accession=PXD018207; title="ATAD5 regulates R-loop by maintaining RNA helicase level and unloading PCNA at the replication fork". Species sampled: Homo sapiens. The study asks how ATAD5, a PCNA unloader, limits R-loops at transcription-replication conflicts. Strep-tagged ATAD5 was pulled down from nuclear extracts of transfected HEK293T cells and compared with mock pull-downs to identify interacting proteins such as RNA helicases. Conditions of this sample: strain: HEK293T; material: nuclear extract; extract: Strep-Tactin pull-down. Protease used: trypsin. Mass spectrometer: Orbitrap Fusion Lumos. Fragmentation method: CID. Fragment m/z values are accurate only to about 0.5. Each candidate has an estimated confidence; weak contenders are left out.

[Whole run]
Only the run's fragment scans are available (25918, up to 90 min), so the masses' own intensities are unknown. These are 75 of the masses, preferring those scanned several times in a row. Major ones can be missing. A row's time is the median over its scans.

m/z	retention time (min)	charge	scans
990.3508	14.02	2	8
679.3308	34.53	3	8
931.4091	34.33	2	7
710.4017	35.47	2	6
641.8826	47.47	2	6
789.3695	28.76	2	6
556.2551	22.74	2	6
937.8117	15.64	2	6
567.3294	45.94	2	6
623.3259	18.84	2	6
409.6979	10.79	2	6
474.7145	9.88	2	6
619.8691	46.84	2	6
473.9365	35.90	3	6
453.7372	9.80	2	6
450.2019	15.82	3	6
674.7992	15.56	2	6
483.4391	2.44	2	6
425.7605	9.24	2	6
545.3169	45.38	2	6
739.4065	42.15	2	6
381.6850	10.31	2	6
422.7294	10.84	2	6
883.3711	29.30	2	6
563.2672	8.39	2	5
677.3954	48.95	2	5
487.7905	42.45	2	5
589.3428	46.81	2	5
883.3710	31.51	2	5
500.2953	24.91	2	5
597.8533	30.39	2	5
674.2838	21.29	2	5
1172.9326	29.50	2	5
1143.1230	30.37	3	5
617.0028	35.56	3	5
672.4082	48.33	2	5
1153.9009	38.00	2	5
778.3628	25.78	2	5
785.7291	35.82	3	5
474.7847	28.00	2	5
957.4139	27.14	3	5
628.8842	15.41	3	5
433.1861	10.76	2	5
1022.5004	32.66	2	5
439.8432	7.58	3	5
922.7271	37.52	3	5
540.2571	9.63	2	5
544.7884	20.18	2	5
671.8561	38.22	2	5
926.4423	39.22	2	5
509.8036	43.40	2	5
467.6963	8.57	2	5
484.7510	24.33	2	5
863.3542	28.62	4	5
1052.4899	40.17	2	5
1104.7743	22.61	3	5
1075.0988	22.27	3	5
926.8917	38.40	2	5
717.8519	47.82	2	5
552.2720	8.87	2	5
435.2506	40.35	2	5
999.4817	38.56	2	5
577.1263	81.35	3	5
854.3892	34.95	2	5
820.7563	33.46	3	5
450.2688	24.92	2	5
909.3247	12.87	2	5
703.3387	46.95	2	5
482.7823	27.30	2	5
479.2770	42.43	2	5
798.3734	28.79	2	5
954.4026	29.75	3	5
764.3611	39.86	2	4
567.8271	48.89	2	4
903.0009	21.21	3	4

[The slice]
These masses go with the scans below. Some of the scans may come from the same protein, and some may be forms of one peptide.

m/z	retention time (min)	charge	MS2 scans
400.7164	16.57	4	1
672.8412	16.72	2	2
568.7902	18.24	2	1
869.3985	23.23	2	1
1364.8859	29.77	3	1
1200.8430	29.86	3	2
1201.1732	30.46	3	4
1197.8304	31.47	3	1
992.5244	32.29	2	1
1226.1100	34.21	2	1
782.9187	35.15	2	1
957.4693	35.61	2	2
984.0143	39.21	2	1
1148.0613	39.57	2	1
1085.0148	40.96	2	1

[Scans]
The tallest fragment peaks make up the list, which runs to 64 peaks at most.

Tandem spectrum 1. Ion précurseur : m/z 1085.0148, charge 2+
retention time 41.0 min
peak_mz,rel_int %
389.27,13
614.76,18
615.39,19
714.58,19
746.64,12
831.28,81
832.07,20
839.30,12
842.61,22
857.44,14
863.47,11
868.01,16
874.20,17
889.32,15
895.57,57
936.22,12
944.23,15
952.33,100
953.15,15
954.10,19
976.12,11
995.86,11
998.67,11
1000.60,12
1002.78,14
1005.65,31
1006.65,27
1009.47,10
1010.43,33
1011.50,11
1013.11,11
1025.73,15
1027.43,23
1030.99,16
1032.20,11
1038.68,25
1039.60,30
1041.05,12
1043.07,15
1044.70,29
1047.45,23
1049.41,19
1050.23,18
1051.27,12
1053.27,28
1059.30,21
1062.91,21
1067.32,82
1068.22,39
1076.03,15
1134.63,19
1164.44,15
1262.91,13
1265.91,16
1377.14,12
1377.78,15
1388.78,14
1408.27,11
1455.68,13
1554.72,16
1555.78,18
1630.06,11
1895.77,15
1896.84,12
Annotation:
389.27 y3
615.39 y5
714.58 y6
842.61 y7
1005.65 y8
1134.63 y9
831.28 y13^2+
895.57 y14^2+
952.33 y15^2+
1164.44 b9
1455.68 b11
1554.72 b12
1895.77 b15
889.32 b7-18
1076.03 prec-18^2+
1555.78 b12 M+1
1896.84 b15 M+1
Best match: C[Trioxidation]DLERQNQEYQVLLDVR (0.90)
Source protein: Keratin, type I cuticular Ha4 (KRT34, O76011) (or a close relative), a common contaminant

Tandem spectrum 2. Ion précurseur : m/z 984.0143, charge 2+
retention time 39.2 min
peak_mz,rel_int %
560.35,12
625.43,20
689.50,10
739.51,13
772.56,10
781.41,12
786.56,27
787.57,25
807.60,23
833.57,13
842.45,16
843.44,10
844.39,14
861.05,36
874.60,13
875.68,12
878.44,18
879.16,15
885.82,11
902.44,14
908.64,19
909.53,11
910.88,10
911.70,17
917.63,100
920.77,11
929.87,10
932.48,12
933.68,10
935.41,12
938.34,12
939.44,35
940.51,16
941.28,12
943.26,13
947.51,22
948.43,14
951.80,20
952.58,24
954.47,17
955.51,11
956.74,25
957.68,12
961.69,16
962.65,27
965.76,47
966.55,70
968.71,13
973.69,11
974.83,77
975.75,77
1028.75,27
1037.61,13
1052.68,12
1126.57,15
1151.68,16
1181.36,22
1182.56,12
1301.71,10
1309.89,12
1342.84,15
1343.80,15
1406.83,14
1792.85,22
Annotation:
786.56 y6
1028.75 y8
1342.84 y11
807.60 y13^2+
625.43 b5
739.51 b6
939.44 b8
1052.68 b9
1792.85 b15
974.83 prec-18^2+
940.51 b8 M+1
1343.80 y11 M+1
Best match: [Gln->pyro-Glu]-QLERDNAELEKLIQER (0.99)
Source protein: Keratin, type I cuticular Ha4 (KRT34, O76011) (or a close relative), a common contaminant

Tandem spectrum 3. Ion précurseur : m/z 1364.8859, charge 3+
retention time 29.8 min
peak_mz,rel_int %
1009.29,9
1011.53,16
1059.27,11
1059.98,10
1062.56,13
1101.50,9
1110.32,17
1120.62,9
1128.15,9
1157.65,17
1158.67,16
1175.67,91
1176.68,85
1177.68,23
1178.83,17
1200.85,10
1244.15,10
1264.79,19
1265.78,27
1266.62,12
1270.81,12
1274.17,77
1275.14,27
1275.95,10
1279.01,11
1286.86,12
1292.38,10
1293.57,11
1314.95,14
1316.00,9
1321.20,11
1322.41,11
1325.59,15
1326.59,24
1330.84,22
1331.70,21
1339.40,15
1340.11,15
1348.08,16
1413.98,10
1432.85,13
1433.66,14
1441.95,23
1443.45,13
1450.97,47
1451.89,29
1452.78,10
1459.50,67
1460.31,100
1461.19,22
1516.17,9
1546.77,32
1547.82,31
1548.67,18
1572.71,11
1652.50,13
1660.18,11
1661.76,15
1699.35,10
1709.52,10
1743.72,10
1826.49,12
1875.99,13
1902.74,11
Annotation:
1011.53 y9
1325.59 y12
1572.71 y14
1743.72 y16
1009.29 y19^2+
1110.32 y21^2+
1274.17 y24^2+
1459.50 y27^2+
1516.17 y28^2+
1660.18 y30^2+
1062.56 b9
1432.85 b12
1546.77 b13
1157.65 b10-18
1175.67 b10 or b21^2+
1158.67 b10-18 M+1
1433.66 b12 M+1
1547.82 b13 M+1
Best match: SLLESEDC[Carbamidomethyl]KLPC[Carbamidomethyl]NPC[Carbamidomethyl]ATTN[Deamidated]ASGNSC[Carbamidomethyl]GPC[Carbamidomethyl]GTSQKGC[Carbamidomethyl]C[Carbamidomethyl]N (0.45); alternatively SLLESEDC[Carbamidomethyl]KLPC[Carbamidomethyl]NPC[Carbamidomethyl]ATTNASGN[Deamidated]SC[Carbamidomethyl]GPC[Carbamidomethyl]GTSQKGC[Carbamidomethyl]C[Carbamidomethyl]N (0.25)
The peaks do not settle the modification site.
Source protein: Keratin, type I cuticular Ha4 (KRT34, O76011) (or a close relative), a common contaminant, if the peptide is right

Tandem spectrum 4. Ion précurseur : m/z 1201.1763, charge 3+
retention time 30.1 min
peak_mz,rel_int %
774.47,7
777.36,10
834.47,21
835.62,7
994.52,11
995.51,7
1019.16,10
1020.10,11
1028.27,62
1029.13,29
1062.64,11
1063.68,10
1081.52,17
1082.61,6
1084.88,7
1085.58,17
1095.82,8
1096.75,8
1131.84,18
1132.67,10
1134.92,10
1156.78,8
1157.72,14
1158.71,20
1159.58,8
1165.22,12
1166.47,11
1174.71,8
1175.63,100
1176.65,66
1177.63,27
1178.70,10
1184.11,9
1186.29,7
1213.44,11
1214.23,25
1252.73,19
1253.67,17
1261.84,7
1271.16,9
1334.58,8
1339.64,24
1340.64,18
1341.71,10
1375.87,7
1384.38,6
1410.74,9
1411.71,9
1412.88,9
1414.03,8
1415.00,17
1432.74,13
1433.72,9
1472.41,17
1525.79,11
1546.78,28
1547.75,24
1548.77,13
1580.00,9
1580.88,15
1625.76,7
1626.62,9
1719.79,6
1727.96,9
Annotation:
777.36 y7
834.47 y8
994.52 y9
1081.52 y10
1340.64 y13
1525.79 y15
1028.27 y20^2+
1085.58 y21^2+
1214.23 y23^2+
1334.58 y25^2+
1415.00 y26^2+
1472.41 y27^2+
774.47 b7
1062.64 b9
1175.63 b10
1432.74 b12
1546.78 b13
1131.84 b20^2+
1625.76 b14-18
1375.87 b25-18^2+
835.62 y8 M+1
995.51 y9 M+1
1082.61 y10 M+1
1176.65 b10 M+1
1341.71 y13 M+1
1433.72 b12 M+1
1547.75 b13 M+1
Best match: SLLESEDC[Carbamidomethyl]KLPC[Carbamidomethyl]NPC[Carbamidomethyl]ATTNASGN[Deamidated]SC[Carbamidomethyl]GPC[Carbamidomethyl]GTSQK (0.35); alternatively SLLESEDC[Carbamidomethyl]KLPC[Carbamidomethyl]NPC[Carbamidomethyl]ATTN[Deamidated]ASGNSC[Carbamidomethyl]GPC[Carbamidomethyl]GTSQK (0.25); alternatively SLLESEDC[Carbamidomethyl]KLPC[Carbamidomethyl]NPC[Carbamidomethyl]ATTNASGNSC[Carbamidomethyl]GPC[Carbamidomethyl]GTSQK isolated at M+1 (0.25); alternatively SLLESEDC[Carbamidomethyl]KLPC[Carbamidomethyl]N[Deamidated]PC[Carbamidomethyl]ATTNASGNSC[Carbamidomethyl]GPC[Carbamidomethyl]GTSQK (0.05)
Source protein: Keratin, type I cuticular Ha4 (KRT34, O76011) (or a close relative), a common contaminant

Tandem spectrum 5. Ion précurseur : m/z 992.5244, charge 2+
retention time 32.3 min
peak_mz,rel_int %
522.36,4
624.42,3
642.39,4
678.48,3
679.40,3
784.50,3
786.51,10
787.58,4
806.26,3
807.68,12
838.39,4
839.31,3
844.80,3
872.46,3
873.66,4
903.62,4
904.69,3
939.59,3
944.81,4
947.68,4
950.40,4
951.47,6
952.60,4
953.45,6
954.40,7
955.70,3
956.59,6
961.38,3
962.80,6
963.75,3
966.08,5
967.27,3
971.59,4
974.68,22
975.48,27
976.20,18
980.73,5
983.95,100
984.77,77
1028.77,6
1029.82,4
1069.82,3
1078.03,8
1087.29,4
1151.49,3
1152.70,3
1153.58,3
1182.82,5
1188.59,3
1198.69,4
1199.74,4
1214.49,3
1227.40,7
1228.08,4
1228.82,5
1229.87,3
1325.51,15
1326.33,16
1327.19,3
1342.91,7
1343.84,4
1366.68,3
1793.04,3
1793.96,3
Against scan 2, the neutral mass is about 17.02 Da heavier. Recurring here: scan 2's y6, y8, y11 and y13^2+. Shifted by that mass: scan 2's b5 to 642.39, b8 to 956.59.
Annotation:
786.51 y6
1028.77 y8
1228.82 y10
1342.91 y11
807.68 y13^2+
642.39 b5
956.59 b8
1198.69 b10
624.42 b5-18
939.59 b8-17
1793.04 b15-17
983.95 prec-18^2+
787.58 y6 M+1
1029.82 y8 M+1
1229.87 y10 M+1
1343.84 y11 M+1
1793.96 b15-17 M+1
Best match: QLERDNAELEKLIQER (0.90)
Source protein: Keratin, type I cuticular Ha4 (KRT34, O76011) (or a close relative), a common contaminant

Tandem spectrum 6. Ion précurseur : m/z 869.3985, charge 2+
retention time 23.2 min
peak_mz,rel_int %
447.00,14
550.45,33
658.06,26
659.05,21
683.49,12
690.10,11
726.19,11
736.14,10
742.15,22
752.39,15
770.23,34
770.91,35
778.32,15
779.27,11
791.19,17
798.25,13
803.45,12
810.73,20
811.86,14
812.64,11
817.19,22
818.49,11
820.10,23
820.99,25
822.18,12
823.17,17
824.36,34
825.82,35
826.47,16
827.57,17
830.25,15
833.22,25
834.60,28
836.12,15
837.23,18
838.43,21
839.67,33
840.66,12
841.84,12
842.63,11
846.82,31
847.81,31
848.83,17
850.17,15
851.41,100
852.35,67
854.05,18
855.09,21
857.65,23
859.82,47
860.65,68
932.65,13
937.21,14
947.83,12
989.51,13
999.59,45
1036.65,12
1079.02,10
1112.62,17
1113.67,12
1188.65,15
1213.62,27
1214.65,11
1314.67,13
Annotation:
550.45 y4
752.39 y6
839.67 y7
999.59 y8
1112.62 y9
1213.62 y10
1314.67 y11
658.06 y11^2+
742.15 y13^2+
820.99 y15^2+
1188.65 b12
860.65 prec-18^2+
840.66 y7 M+1
1113.67 y9 M+1
1214.65 y10 M+1
Best match: PTGPATTIC[Carbamidomethyl]SSDKSC[Carbamidomethyl]R (0.99)
Source protein: Keratin-associated protein 3-2 (KRTAP3-2, Q9BYR7) (or a close relative), a common contaminant

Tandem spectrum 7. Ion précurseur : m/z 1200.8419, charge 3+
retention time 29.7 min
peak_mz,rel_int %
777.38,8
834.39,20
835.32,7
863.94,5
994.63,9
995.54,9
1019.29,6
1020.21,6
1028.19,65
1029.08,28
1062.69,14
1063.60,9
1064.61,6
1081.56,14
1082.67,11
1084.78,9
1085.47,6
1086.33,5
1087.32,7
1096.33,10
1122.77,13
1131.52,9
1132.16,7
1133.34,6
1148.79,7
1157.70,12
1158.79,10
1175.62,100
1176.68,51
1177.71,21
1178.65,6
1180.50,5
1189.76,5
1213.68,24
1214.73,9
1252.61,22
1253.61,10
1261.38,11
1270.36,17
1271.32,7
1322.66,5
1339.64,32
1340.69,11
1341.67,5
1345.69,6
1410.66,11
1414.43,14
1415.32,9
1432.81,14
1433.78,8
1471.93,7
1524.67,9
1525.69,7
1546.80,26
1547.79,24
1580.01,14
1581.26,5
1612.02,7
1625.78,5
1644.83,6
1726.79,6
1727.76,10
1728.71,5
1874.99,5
Annotation:
777.38 y7
834.39 y8
994.63 y9
1081.56 y10
1252.61 y12
1339.64 y13
1410.66 y14
1524.67 y15
1726.79 y17
863.94 y17^2+
1028.19 y20^2+
1213.68 y23^2+
1270.36 y24^2+
1414.43 y26^2+
1471.93 y27^2+
1580.01 y29^2+
1062.69 b9
1175.62 b10
1432.81 b12
1546.80 b13
1874.99 b16
1096.33 b19^2+
1131.52 b20^2+
1727.76 b32^2+
1322.66 y13-17
1157.70 b10-18
1122.77 b20-18^2+
835.32 y8 M+1
1063.60 b9 M+1
1082.67 y10 M+1
1158.79 b10-18 M+1
1176.68 b10 M+1
1253.61 y12 M+1
1340.69 y13 M+1
1433.78 b12 M+1
1525.69 y15 M+1
1547.79 b13 M+1
Best match: SLLESEDC[Carbamidomethyl]KLPC[Carbamidomethyl]NPC[Carbamidomethyl]ATTNASGNSC[Carbamidomethyl]GPC[Carbamidomethyl]GTSQK (0.99)
Source protein: Keratin, type I cuticular Ha4 (KRT34, O76011) (or a close relative), a common contaminant

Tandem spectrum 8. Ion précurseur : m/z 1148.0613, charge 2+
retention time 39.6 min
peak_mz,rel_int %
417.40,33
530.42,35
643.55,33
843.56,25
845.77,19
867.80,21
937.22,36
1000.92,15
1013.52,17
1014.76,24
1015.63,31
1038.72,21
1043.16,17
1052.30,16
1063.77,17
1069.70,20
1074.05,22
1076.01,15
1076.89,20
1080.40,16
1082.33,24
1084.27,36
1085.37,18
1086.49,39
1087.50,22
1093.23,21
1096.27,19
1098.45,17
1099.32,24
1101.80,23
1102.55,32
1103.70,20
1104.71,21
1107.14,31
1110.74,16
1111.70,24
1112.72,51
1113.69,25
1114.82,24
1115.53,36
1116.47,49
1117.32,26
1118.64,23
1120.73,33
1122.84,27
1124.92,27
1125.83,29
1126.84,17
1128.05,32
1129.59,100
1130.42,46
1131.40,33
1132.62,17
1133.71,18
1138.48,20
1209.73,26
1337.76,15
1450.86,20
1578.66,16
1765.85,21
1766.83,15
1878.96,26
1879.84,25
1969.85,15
Annotation:
417.40 y3
530.42 y4
643.55 y5
843.56 y7
1122.84 y9
1209.73 y10
1337.76 y11
1450.86 y12
1084.27 y19^2+
1086.49 b10
1765.85 b16
1878.96 b17
1104.71 y9-18
1069.70 b10-17
1087.50 b10 M+1
1766.83 b16 M+1
1879.84 b17 M+1
Best match: QVVSSSEQLQSC[Trioxidation]QAEIIELR (0.85)
Source protein: Keratin, type I cuticular Ha4 (KRT34, O76011) (or a close relative), a common contaminant

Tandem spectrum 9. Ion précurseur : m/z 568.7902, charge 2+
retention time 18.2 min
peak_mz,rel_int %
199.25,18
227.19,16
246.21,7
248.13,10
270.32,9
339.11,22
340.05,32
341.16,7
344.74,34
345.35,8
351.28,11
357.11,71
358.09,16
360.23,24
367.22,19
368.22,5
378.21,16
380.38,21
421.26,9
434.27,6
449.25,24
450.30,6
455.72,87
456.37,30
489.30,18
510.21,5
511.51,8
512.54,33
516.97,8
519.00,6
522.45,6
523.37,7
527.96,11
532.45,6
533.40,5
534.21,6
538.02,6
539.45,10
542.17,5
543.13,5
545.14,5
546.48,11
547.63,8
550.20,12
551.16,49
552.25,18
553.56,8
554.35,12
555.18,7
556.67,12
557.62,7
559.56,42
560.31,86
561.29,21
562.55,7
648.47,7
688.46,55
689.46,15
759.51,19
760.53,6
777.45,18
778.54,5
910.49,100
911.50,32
Annotation:
246.21 y2
489.30 y4
560.31 y5
688.46 y6
344.74 y6^2+
759.51 y7
910.49 y8
455.72 y8^2+
512.54 y9^2+
227.19 b2
378.21 b3
449.25 b4
648.47 b6
777.45 b7
199.25 a2
421.26 a4
360.23 y3 or b3-18
380.38 y7^2+ or b7-18^2+
559.56 prec-18^2+
450.30 b4 M+1
561.29 y5 M+1
689.46 y6 M+1
778.54 b7 M+1
911.50 y8 M+1
Best match: ILC[Trioxidation]AKAENAR (0.90)
Source protein: Keratin, type I cuticular Ha4 (KRT34, O76011) (or a close relative), a common contaminant

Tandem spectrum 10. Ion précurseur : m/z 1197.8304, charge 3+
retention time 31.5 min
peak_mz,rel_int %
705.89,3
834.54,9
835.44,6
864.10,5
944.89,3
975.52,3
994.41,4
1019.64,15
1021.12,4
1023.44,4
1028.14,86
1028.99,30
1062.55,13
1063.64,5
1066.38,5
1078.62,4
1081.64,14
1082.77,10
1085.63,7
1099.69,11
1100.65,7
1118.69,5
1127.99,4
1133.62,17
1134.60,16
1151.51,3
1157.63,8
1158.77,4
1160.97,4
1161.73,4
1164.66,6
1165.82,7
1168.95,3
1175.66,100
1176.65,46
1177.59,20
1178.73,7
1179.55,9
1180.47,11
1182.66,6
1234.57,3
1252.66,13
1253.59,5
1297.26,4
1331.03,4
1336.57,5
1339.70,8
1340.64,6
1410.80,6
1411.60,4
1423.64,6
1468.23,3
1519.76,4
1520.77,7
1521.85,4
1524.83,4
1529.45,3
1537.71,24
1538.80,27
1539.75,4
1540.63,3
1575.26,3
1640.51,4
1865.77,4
Annotation:
834.54 y8
994.41 y9
1081.64 y10
1252.66 y12
1339.70 y13
1410.80 y14
705.89 y14^2+
1524.83 y15
864.10 y17^2+
1028.14 y20^2+
1575.26 y29^2+
1062.55 b9
1175.66 b10
1423.64 b12
1537.71 b13
1865.77 b16
1234.57 y12-18
1157.63 b10-18
1519.76 b13-18
1520.77 b13-17
835.44 y8 M+1
1082.77 y10 M+1
1158.77 b10-18 M+1
1176.65 b10 M+1
1253.59 y12 M+1
1340.64 y13 M+1
1411.60 y14 M+1
1521.85 b13-17 M+1
1538.80 b13 M+1
Best match: SLLESEDC[Carbamidomethyl]KLPC[Trioxidation]NPC[Carbamidomethyl]ATTNASGNSC[Carbamidomethyl]GPC[Carbamidomethyl]GTSQK (0.40)
Source protein: Keratin, type I cuticular Ha4 (KRT34, O76011) (or a close relative), a common contaminant, if the peptide is right

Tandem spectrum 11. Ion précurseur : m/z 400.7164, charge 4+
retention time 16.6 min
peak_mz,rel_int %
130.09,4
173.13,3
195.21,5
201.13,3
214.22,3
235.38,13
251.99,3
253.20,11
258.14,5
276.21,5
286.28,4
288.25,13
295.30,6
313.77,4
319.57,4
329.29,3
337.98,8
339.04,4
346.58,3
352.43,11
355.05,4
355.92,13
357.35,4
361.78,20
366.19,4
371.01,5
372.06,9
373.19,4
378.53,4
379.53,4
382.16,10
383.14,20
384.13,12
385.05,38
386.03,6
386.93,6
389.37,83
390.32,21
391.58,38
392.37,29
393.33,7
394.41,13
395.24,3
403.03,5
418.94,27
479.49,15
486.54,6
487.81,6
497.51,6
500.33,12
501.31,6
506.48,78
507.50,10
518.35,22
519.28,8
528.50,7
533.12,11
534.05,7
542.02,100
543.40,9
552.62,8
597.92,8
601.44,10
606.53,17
Annotation:
276.21 y2
389.37 y3
518.35 y4
352.43 y6^2+
487.81 y8^2+
391.58 b6^2+
506.48 b8^2+
542.02 b9^2+
361.78 b9^3+
606.53 b10^2+
500.33 y4-18
390.32 y3 M+1
519.28 y4 M+1
Best match: VRQLERDNAELEK (0.99)
Source protein: Keratin, type I cuticular Ha4 (KRT34, O76011) (or a close relative), a common contaminant

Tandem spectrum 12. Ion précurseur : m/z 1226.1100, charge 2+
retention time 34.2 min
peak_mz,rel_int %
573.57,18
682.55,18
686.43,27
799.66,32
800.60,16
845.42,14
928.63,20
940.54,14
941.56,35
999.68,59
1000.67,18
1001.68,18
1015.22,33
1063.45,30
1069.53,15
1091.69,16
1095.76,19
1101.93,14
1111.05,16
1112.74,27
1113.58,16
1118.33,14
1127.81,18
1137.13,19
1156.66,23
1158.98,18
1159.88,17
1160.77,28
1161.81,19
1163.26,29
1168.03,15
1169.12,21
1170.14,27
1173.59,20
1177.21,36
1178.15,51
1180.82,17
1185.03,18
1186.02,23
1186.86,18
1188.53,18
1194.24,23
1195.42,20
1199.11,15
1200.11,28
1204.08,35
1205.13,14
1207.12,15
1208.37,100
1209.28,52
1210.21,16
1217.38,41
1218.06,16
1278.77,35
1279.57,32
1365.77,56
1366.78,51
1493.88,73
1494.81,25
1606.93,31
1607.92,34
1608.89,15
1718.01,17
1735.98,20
Compared with scan 8, the neutral mass is about 156.10 Da heavier. Moved by the same mass: scan 8's y3 to 573.57 (y4 here), y4 to 686.43 (y5 here), y5 to 799.66 (y6 here), y7 to 999.68 (y8 here), y9 to 1278.77 (y10 here).
Annotation:
573.57 y4
686.43 y5
799.66 y6
928.63 y7
999.68 y8
1127.81 y9
1278.77 y10
1365.77 y11
1493.88 y12
1606.93 y13
1112.74 y19^2+
845.42 b8
1173.59 b11
940.54 b9-18
941.56 b9-17
1069.53 b10-17
1156.66 b11-17
1217.38 prec-18^2+
800.60 y6 M+1
1000.67 y8 M+1
1279.57 y10 M+1
1366.78 y11 M+1
1494.81 y12 M+1
1607.92 y13 M+1
Best match: QVVSSSEQLQSC[Trioxidation]QAEIIELRR (0.85)
Source protein: Keratin, type I cuticular Ha4 (KRT34, O76011) (or a close relative), a common contaminant

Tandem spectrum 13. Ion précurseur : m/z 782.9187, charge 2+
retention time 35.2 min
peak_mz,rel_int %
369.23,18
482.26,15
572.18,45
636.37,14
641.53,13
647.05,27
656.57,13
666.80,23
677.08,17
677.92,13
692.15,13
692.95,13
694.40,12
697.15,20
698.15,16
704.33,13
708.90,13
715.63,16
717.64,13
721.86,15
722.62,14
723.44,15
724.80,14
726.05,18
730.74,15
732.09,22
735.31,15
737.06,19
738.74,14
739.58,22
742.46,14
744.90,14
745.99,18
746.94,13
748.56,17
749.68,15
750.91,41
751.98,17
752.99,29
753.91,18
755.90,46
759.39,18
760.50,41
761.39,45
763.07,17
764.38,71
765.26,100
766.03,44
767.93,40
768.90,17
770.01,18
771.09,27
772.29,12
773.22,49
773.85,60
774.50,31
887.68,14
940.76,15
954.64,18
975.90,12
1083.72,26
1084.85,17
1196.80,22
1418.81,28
Annotation: -
Best match: no confident match

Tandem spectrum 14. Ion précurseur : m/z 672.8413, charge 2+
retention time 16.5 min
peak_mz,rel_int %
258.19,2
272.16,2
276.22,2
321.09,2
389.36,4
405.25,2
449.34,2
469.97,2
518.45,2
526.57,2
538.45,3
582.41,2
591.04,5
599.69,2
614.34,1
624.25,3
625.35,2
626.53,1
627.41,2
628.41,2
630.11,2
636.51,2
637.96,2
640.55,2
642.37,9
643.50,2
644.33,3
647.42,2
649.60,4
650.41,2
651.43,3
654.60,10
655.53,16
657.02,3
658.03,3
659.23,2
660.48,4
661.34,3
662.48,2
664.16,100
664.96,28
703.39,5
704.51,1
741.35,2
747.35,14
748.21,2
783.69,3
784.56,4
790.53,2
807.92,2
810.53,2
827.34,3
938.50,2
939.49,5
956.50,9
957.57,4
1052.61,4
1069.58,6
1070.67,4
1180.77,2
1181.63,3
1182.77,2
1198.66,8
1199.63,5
Compared with scan 11, this peptide measures about 255.17 Da lighter. Recurring here: scan 11's y2, y3 and y4.
Annotation:
276.22 y2
389.36 y3
518.45 y4
703.39 y6
642.37 b5
827.34 b7
956.50 b8
1069.58 b9
938.50 b8-18
939.49 b8-17
1052.61 b9-17
1181.63 b10-17
664.16 prec-18^2+
643.50 b5 M+1
704.51 y6 M+1
1070.67 b9 M+1
1182.77 b10-17 M+1
Best match: QLERDNAELEK (0.99)
Source protein: Keratin, type I cuticular Ha4 (KRT34, O76011) (or a close relative), a common contaminant

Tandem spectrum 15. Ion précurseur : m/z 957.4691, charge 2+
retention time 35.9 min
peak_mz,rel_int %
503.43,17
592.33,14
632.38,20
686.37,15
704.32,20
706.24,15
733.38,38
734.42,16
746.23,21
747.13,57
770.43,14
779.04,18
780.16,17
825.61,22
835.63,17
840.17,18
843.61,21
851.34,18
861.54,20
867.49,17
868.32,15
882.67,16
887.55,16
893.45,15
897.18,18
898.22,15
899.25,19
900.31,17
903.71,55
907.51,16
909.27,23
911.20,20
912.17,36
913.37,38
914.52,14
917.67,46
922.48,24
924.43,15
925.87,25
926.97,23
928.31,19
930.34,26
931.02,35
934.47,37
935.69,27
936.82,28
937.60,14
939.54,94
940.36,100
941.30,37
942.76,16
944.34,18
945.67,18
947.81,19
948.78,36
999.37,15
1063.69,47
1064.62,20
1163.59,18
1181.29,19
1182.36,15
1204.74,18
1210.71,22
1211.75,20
Annotation: -
Best match: none found

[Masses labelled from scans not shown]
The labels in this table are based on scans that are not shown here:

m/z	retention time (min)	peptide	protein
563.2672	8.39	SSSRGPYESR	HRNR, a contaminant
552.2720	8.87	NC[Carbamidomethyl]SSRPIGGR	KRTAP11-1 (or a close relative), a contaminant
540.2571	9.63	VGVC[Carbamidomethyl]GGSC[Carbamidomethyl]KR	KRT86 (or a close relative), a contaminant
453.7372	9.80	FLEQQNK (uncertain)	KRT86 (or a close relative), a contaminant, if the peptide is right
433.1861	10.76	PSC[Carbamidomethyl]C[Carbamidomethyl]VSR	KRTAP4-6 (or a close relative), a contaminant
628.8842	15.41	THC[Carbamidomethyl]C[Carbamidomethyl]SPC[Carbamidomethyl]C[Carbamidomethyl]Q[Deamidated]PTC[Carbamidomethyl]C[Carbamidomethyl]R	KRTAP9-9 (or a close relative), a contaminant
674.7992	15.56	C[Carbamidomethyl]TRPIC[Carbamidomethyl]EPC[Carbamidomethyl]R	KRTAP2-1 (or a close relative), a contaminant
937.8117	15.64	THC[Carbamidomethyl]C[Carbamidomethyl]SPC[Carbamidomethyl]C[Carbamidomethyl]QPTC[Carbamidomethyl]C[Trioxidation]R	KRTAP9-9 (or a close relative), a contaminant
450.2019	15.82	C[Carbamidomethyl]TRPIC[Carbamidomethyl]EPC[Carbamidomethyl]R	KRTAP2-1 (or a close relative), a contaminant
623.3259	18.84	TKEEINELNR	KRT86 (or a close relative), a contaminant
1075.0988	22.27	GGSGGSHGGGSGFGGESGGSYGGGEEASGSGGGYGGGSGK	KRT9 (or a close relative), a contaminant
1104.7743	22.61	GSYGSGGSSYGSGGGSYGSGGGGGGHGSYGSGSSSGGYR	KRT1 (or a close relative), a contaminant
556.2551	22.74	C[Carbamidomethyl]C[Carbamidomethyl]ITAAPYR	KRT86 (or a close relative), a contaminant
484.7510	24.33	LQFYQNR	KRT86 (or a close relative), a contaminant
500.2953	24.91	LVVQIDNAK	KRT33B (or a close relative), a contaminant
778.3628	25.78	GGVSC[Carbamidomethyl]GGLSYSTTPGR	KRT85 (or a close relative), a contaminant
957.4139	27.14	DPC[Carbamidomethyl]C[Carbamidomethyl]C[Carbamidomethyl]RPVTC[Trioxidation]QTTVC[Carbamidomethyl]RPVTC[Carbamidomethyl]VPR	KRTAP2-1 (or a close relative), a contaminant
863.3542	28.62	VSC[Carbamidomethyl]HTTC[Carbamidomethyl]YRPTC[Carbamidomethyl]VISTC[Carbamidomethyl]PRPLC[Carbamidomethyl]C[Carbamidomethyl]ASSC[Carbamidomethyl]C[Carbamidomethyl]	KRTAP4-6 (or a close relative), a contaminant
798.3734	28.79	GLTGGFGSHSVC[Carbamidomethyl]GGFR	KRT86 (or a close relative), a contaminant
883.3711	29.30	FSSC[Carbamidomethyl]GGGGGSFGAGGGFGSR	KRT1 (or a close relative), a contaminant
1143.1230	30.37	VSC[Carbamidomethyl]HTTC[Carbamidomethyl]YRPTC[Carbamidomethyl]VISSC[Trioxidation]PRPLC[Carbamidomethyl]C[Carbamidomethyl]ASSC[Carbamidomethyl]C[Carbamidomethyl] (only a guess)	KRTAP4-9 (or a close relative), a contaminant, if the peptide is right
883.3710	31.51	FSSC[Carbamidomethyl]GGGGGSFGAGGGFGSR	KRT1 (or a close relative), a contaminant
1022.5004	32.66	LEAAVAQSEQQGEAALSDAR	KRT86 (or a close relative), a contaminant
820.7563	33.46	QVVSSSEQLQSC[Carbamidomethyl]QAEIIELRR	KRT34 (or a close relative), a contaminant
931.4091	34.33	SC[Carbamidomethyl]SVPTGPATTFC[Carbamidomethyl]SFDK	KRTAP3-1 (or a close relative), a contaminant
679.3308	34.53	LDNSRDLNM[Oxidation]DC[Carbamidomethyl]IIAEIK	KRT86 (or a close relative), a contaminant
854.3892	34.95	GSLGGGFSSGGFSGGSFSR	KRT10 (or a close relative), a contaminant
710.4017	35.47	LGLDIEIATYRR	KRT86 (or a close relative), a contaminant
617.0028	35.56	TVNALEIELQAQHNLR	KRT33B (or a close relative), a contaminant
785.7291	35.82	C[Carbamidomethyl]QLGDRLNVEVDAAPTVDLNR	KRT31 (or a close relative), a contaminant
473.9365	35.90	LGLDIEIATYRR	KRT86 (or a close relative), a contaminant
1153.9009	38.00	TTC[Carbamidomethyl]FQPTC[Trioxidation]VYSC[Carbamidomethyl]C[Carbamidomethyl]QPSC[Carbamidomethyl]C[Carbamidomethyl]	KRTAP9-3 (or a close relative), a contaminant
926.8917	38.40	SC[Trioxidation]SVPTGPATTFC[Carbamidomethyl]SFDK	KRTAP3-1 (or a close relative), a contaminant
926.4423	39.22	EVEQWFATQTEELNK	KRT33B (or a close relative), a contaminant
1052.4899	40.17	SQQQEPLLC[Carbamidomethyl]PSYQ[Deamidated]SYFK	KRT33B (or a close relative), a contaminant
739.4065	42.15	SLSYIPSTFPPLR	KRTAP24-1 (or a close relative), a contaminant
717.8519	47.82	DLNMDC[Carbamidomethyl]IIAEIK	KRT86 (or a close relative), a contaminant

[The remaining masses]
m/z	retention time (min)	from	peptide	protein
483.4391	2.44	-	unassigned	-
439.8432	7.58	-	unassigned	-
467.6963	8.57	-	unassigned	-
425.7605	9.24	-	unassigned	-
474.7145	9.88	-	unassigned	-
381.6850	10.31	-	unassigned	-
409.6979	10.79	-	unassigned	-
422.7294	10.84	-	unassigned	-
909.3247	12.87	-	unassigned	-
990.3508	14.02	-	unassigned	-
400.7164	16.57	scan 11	VRQLERDNAELEK	KRT34 (or a close relative), a contaminant
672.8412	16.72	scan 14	QLERDNAELEK	KRT34 (or a close relative), a contaminant
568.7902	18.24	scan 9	ILC[Trioxidation]AKAENAR	KRT34 (or a close relative), a contaminant
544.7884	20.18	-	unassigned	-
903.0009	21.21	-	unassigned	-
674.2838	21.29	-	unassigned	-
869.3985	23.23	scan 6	PTGPATTIC[Carbamidomethyl]SSDKSC[Carbamidomethyl]R	KRTAP3-2 (or a close relative), a contaminant
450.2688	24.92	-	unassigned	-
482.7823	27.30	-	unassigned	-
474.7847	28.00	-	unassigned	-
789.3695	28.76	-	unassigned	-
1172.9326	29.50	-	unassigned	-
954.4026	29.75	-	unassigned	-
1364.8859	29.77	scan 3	SLLESEDC[Carbamidomethyl]KLPC[Carbamidomethyl]NPC[Carbamidomethyl]ATTN[Deamidated]ASGNSC[Carbamidomethyl]GPC[Carbamidomethyl]GTSQKGC[Carbamidomethyl]C[Carbamidomethyl]N (only a guess)	KRT34 (or a close relative), a contaminant, if the peptide is right
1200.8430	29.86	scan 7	SLLESEDC[Carbamidomethyl]KLPC[Carbamidomethyl]NPC[Carbamidomethyl]ATTNASGNSC[Carbamidomethyl]GPC[Carbamidomethyl]GTSQK	KRT34 (or a close relative), a contaminant
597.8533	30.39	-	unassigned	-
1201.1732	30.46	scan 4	SLLESEDC[Carbamidomethyl]KLPC[Carbamidomethyl]NPC[Carbamidomethyl]ATTNASGN[Deamidated]SC[Carbamidomethyl]GPC[Carbamidomethyl]GTSQK (modification uncertain)	KRT34 (or a close relative), a contaminant
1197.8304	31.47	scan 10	SLLESEDC[Carbamidomethyl]KLPC[Trioxidation]NPC[Carbamidomethyl]ATTNASGNSC[Carbamidomethyl]GPC[Carbamidomethyl]GTSQK (only a guess)	KRT34 (or a close relative), a contaminant, if the peptide is right
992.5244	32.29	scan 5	QLERDNAELEKLIQER	KRT34 (or a close relative), a contaminant
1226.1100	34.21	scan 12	QVVSSSEQLQSC[Trioxidation]QAEIIELRR	KRT34 (or a close relative), a contaminant
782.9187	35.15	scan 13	unassigned	-
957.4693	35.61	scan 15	unassigned	-
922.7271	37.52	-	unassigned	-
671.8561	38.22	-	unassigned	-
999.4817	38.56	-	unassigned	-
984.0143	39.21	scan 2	[Gln->pyro-Glu]-QLERDNAELEKLIQER	KRT34 (or a close relative), a contaminant
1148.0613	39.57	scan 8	QVVSSSEQLQSC[Trioxidation]QAEIIELR	KRT34 (or a close relative), a contaminant
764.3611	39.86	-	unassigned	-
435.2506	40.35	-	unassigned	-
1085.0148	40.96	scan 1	C[Trioxidation]DLERQNQEYQVLLDVR	KRT34 (or a close relative), a contaminant
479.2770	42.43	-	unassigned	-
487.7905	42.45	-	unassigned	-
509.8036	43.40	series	likely a PEG-type polymer or detergent, in a series 44.026 Da apart in neutral mass	-
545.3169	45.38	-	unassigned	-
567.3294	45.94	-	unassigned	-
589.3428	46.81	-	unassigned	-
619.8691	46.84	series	likely a PEG-type polymer or detergent, in a series 44.026 Da apart in neutral mass	-
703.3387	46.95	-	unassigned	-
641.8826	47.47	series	likely a PEG-type polymer or detergent, in a series 44.026 Da apart in neutral mass	-
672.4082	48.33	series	likely a PEG-type polymer or detergent, in a series 44.026 Da apart in neutral mass	-
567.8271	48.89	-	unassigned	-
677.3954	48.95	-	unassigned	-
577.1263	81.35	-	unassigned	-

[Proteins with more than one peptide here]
- Scans 1, 2, 4, 5, 7, 8, 9, 11, 12 and 14: 8 peptides of Keratin, type I cuticular Ha4 (KRT34, O76011), a common contaminant. These scans cover residues 74-91, 117-126, 257-277, 330-346 and 358-390 of its 394 residues. 2 of the peptides could also come from a close relative. Scans 3 and 10 may belong here too.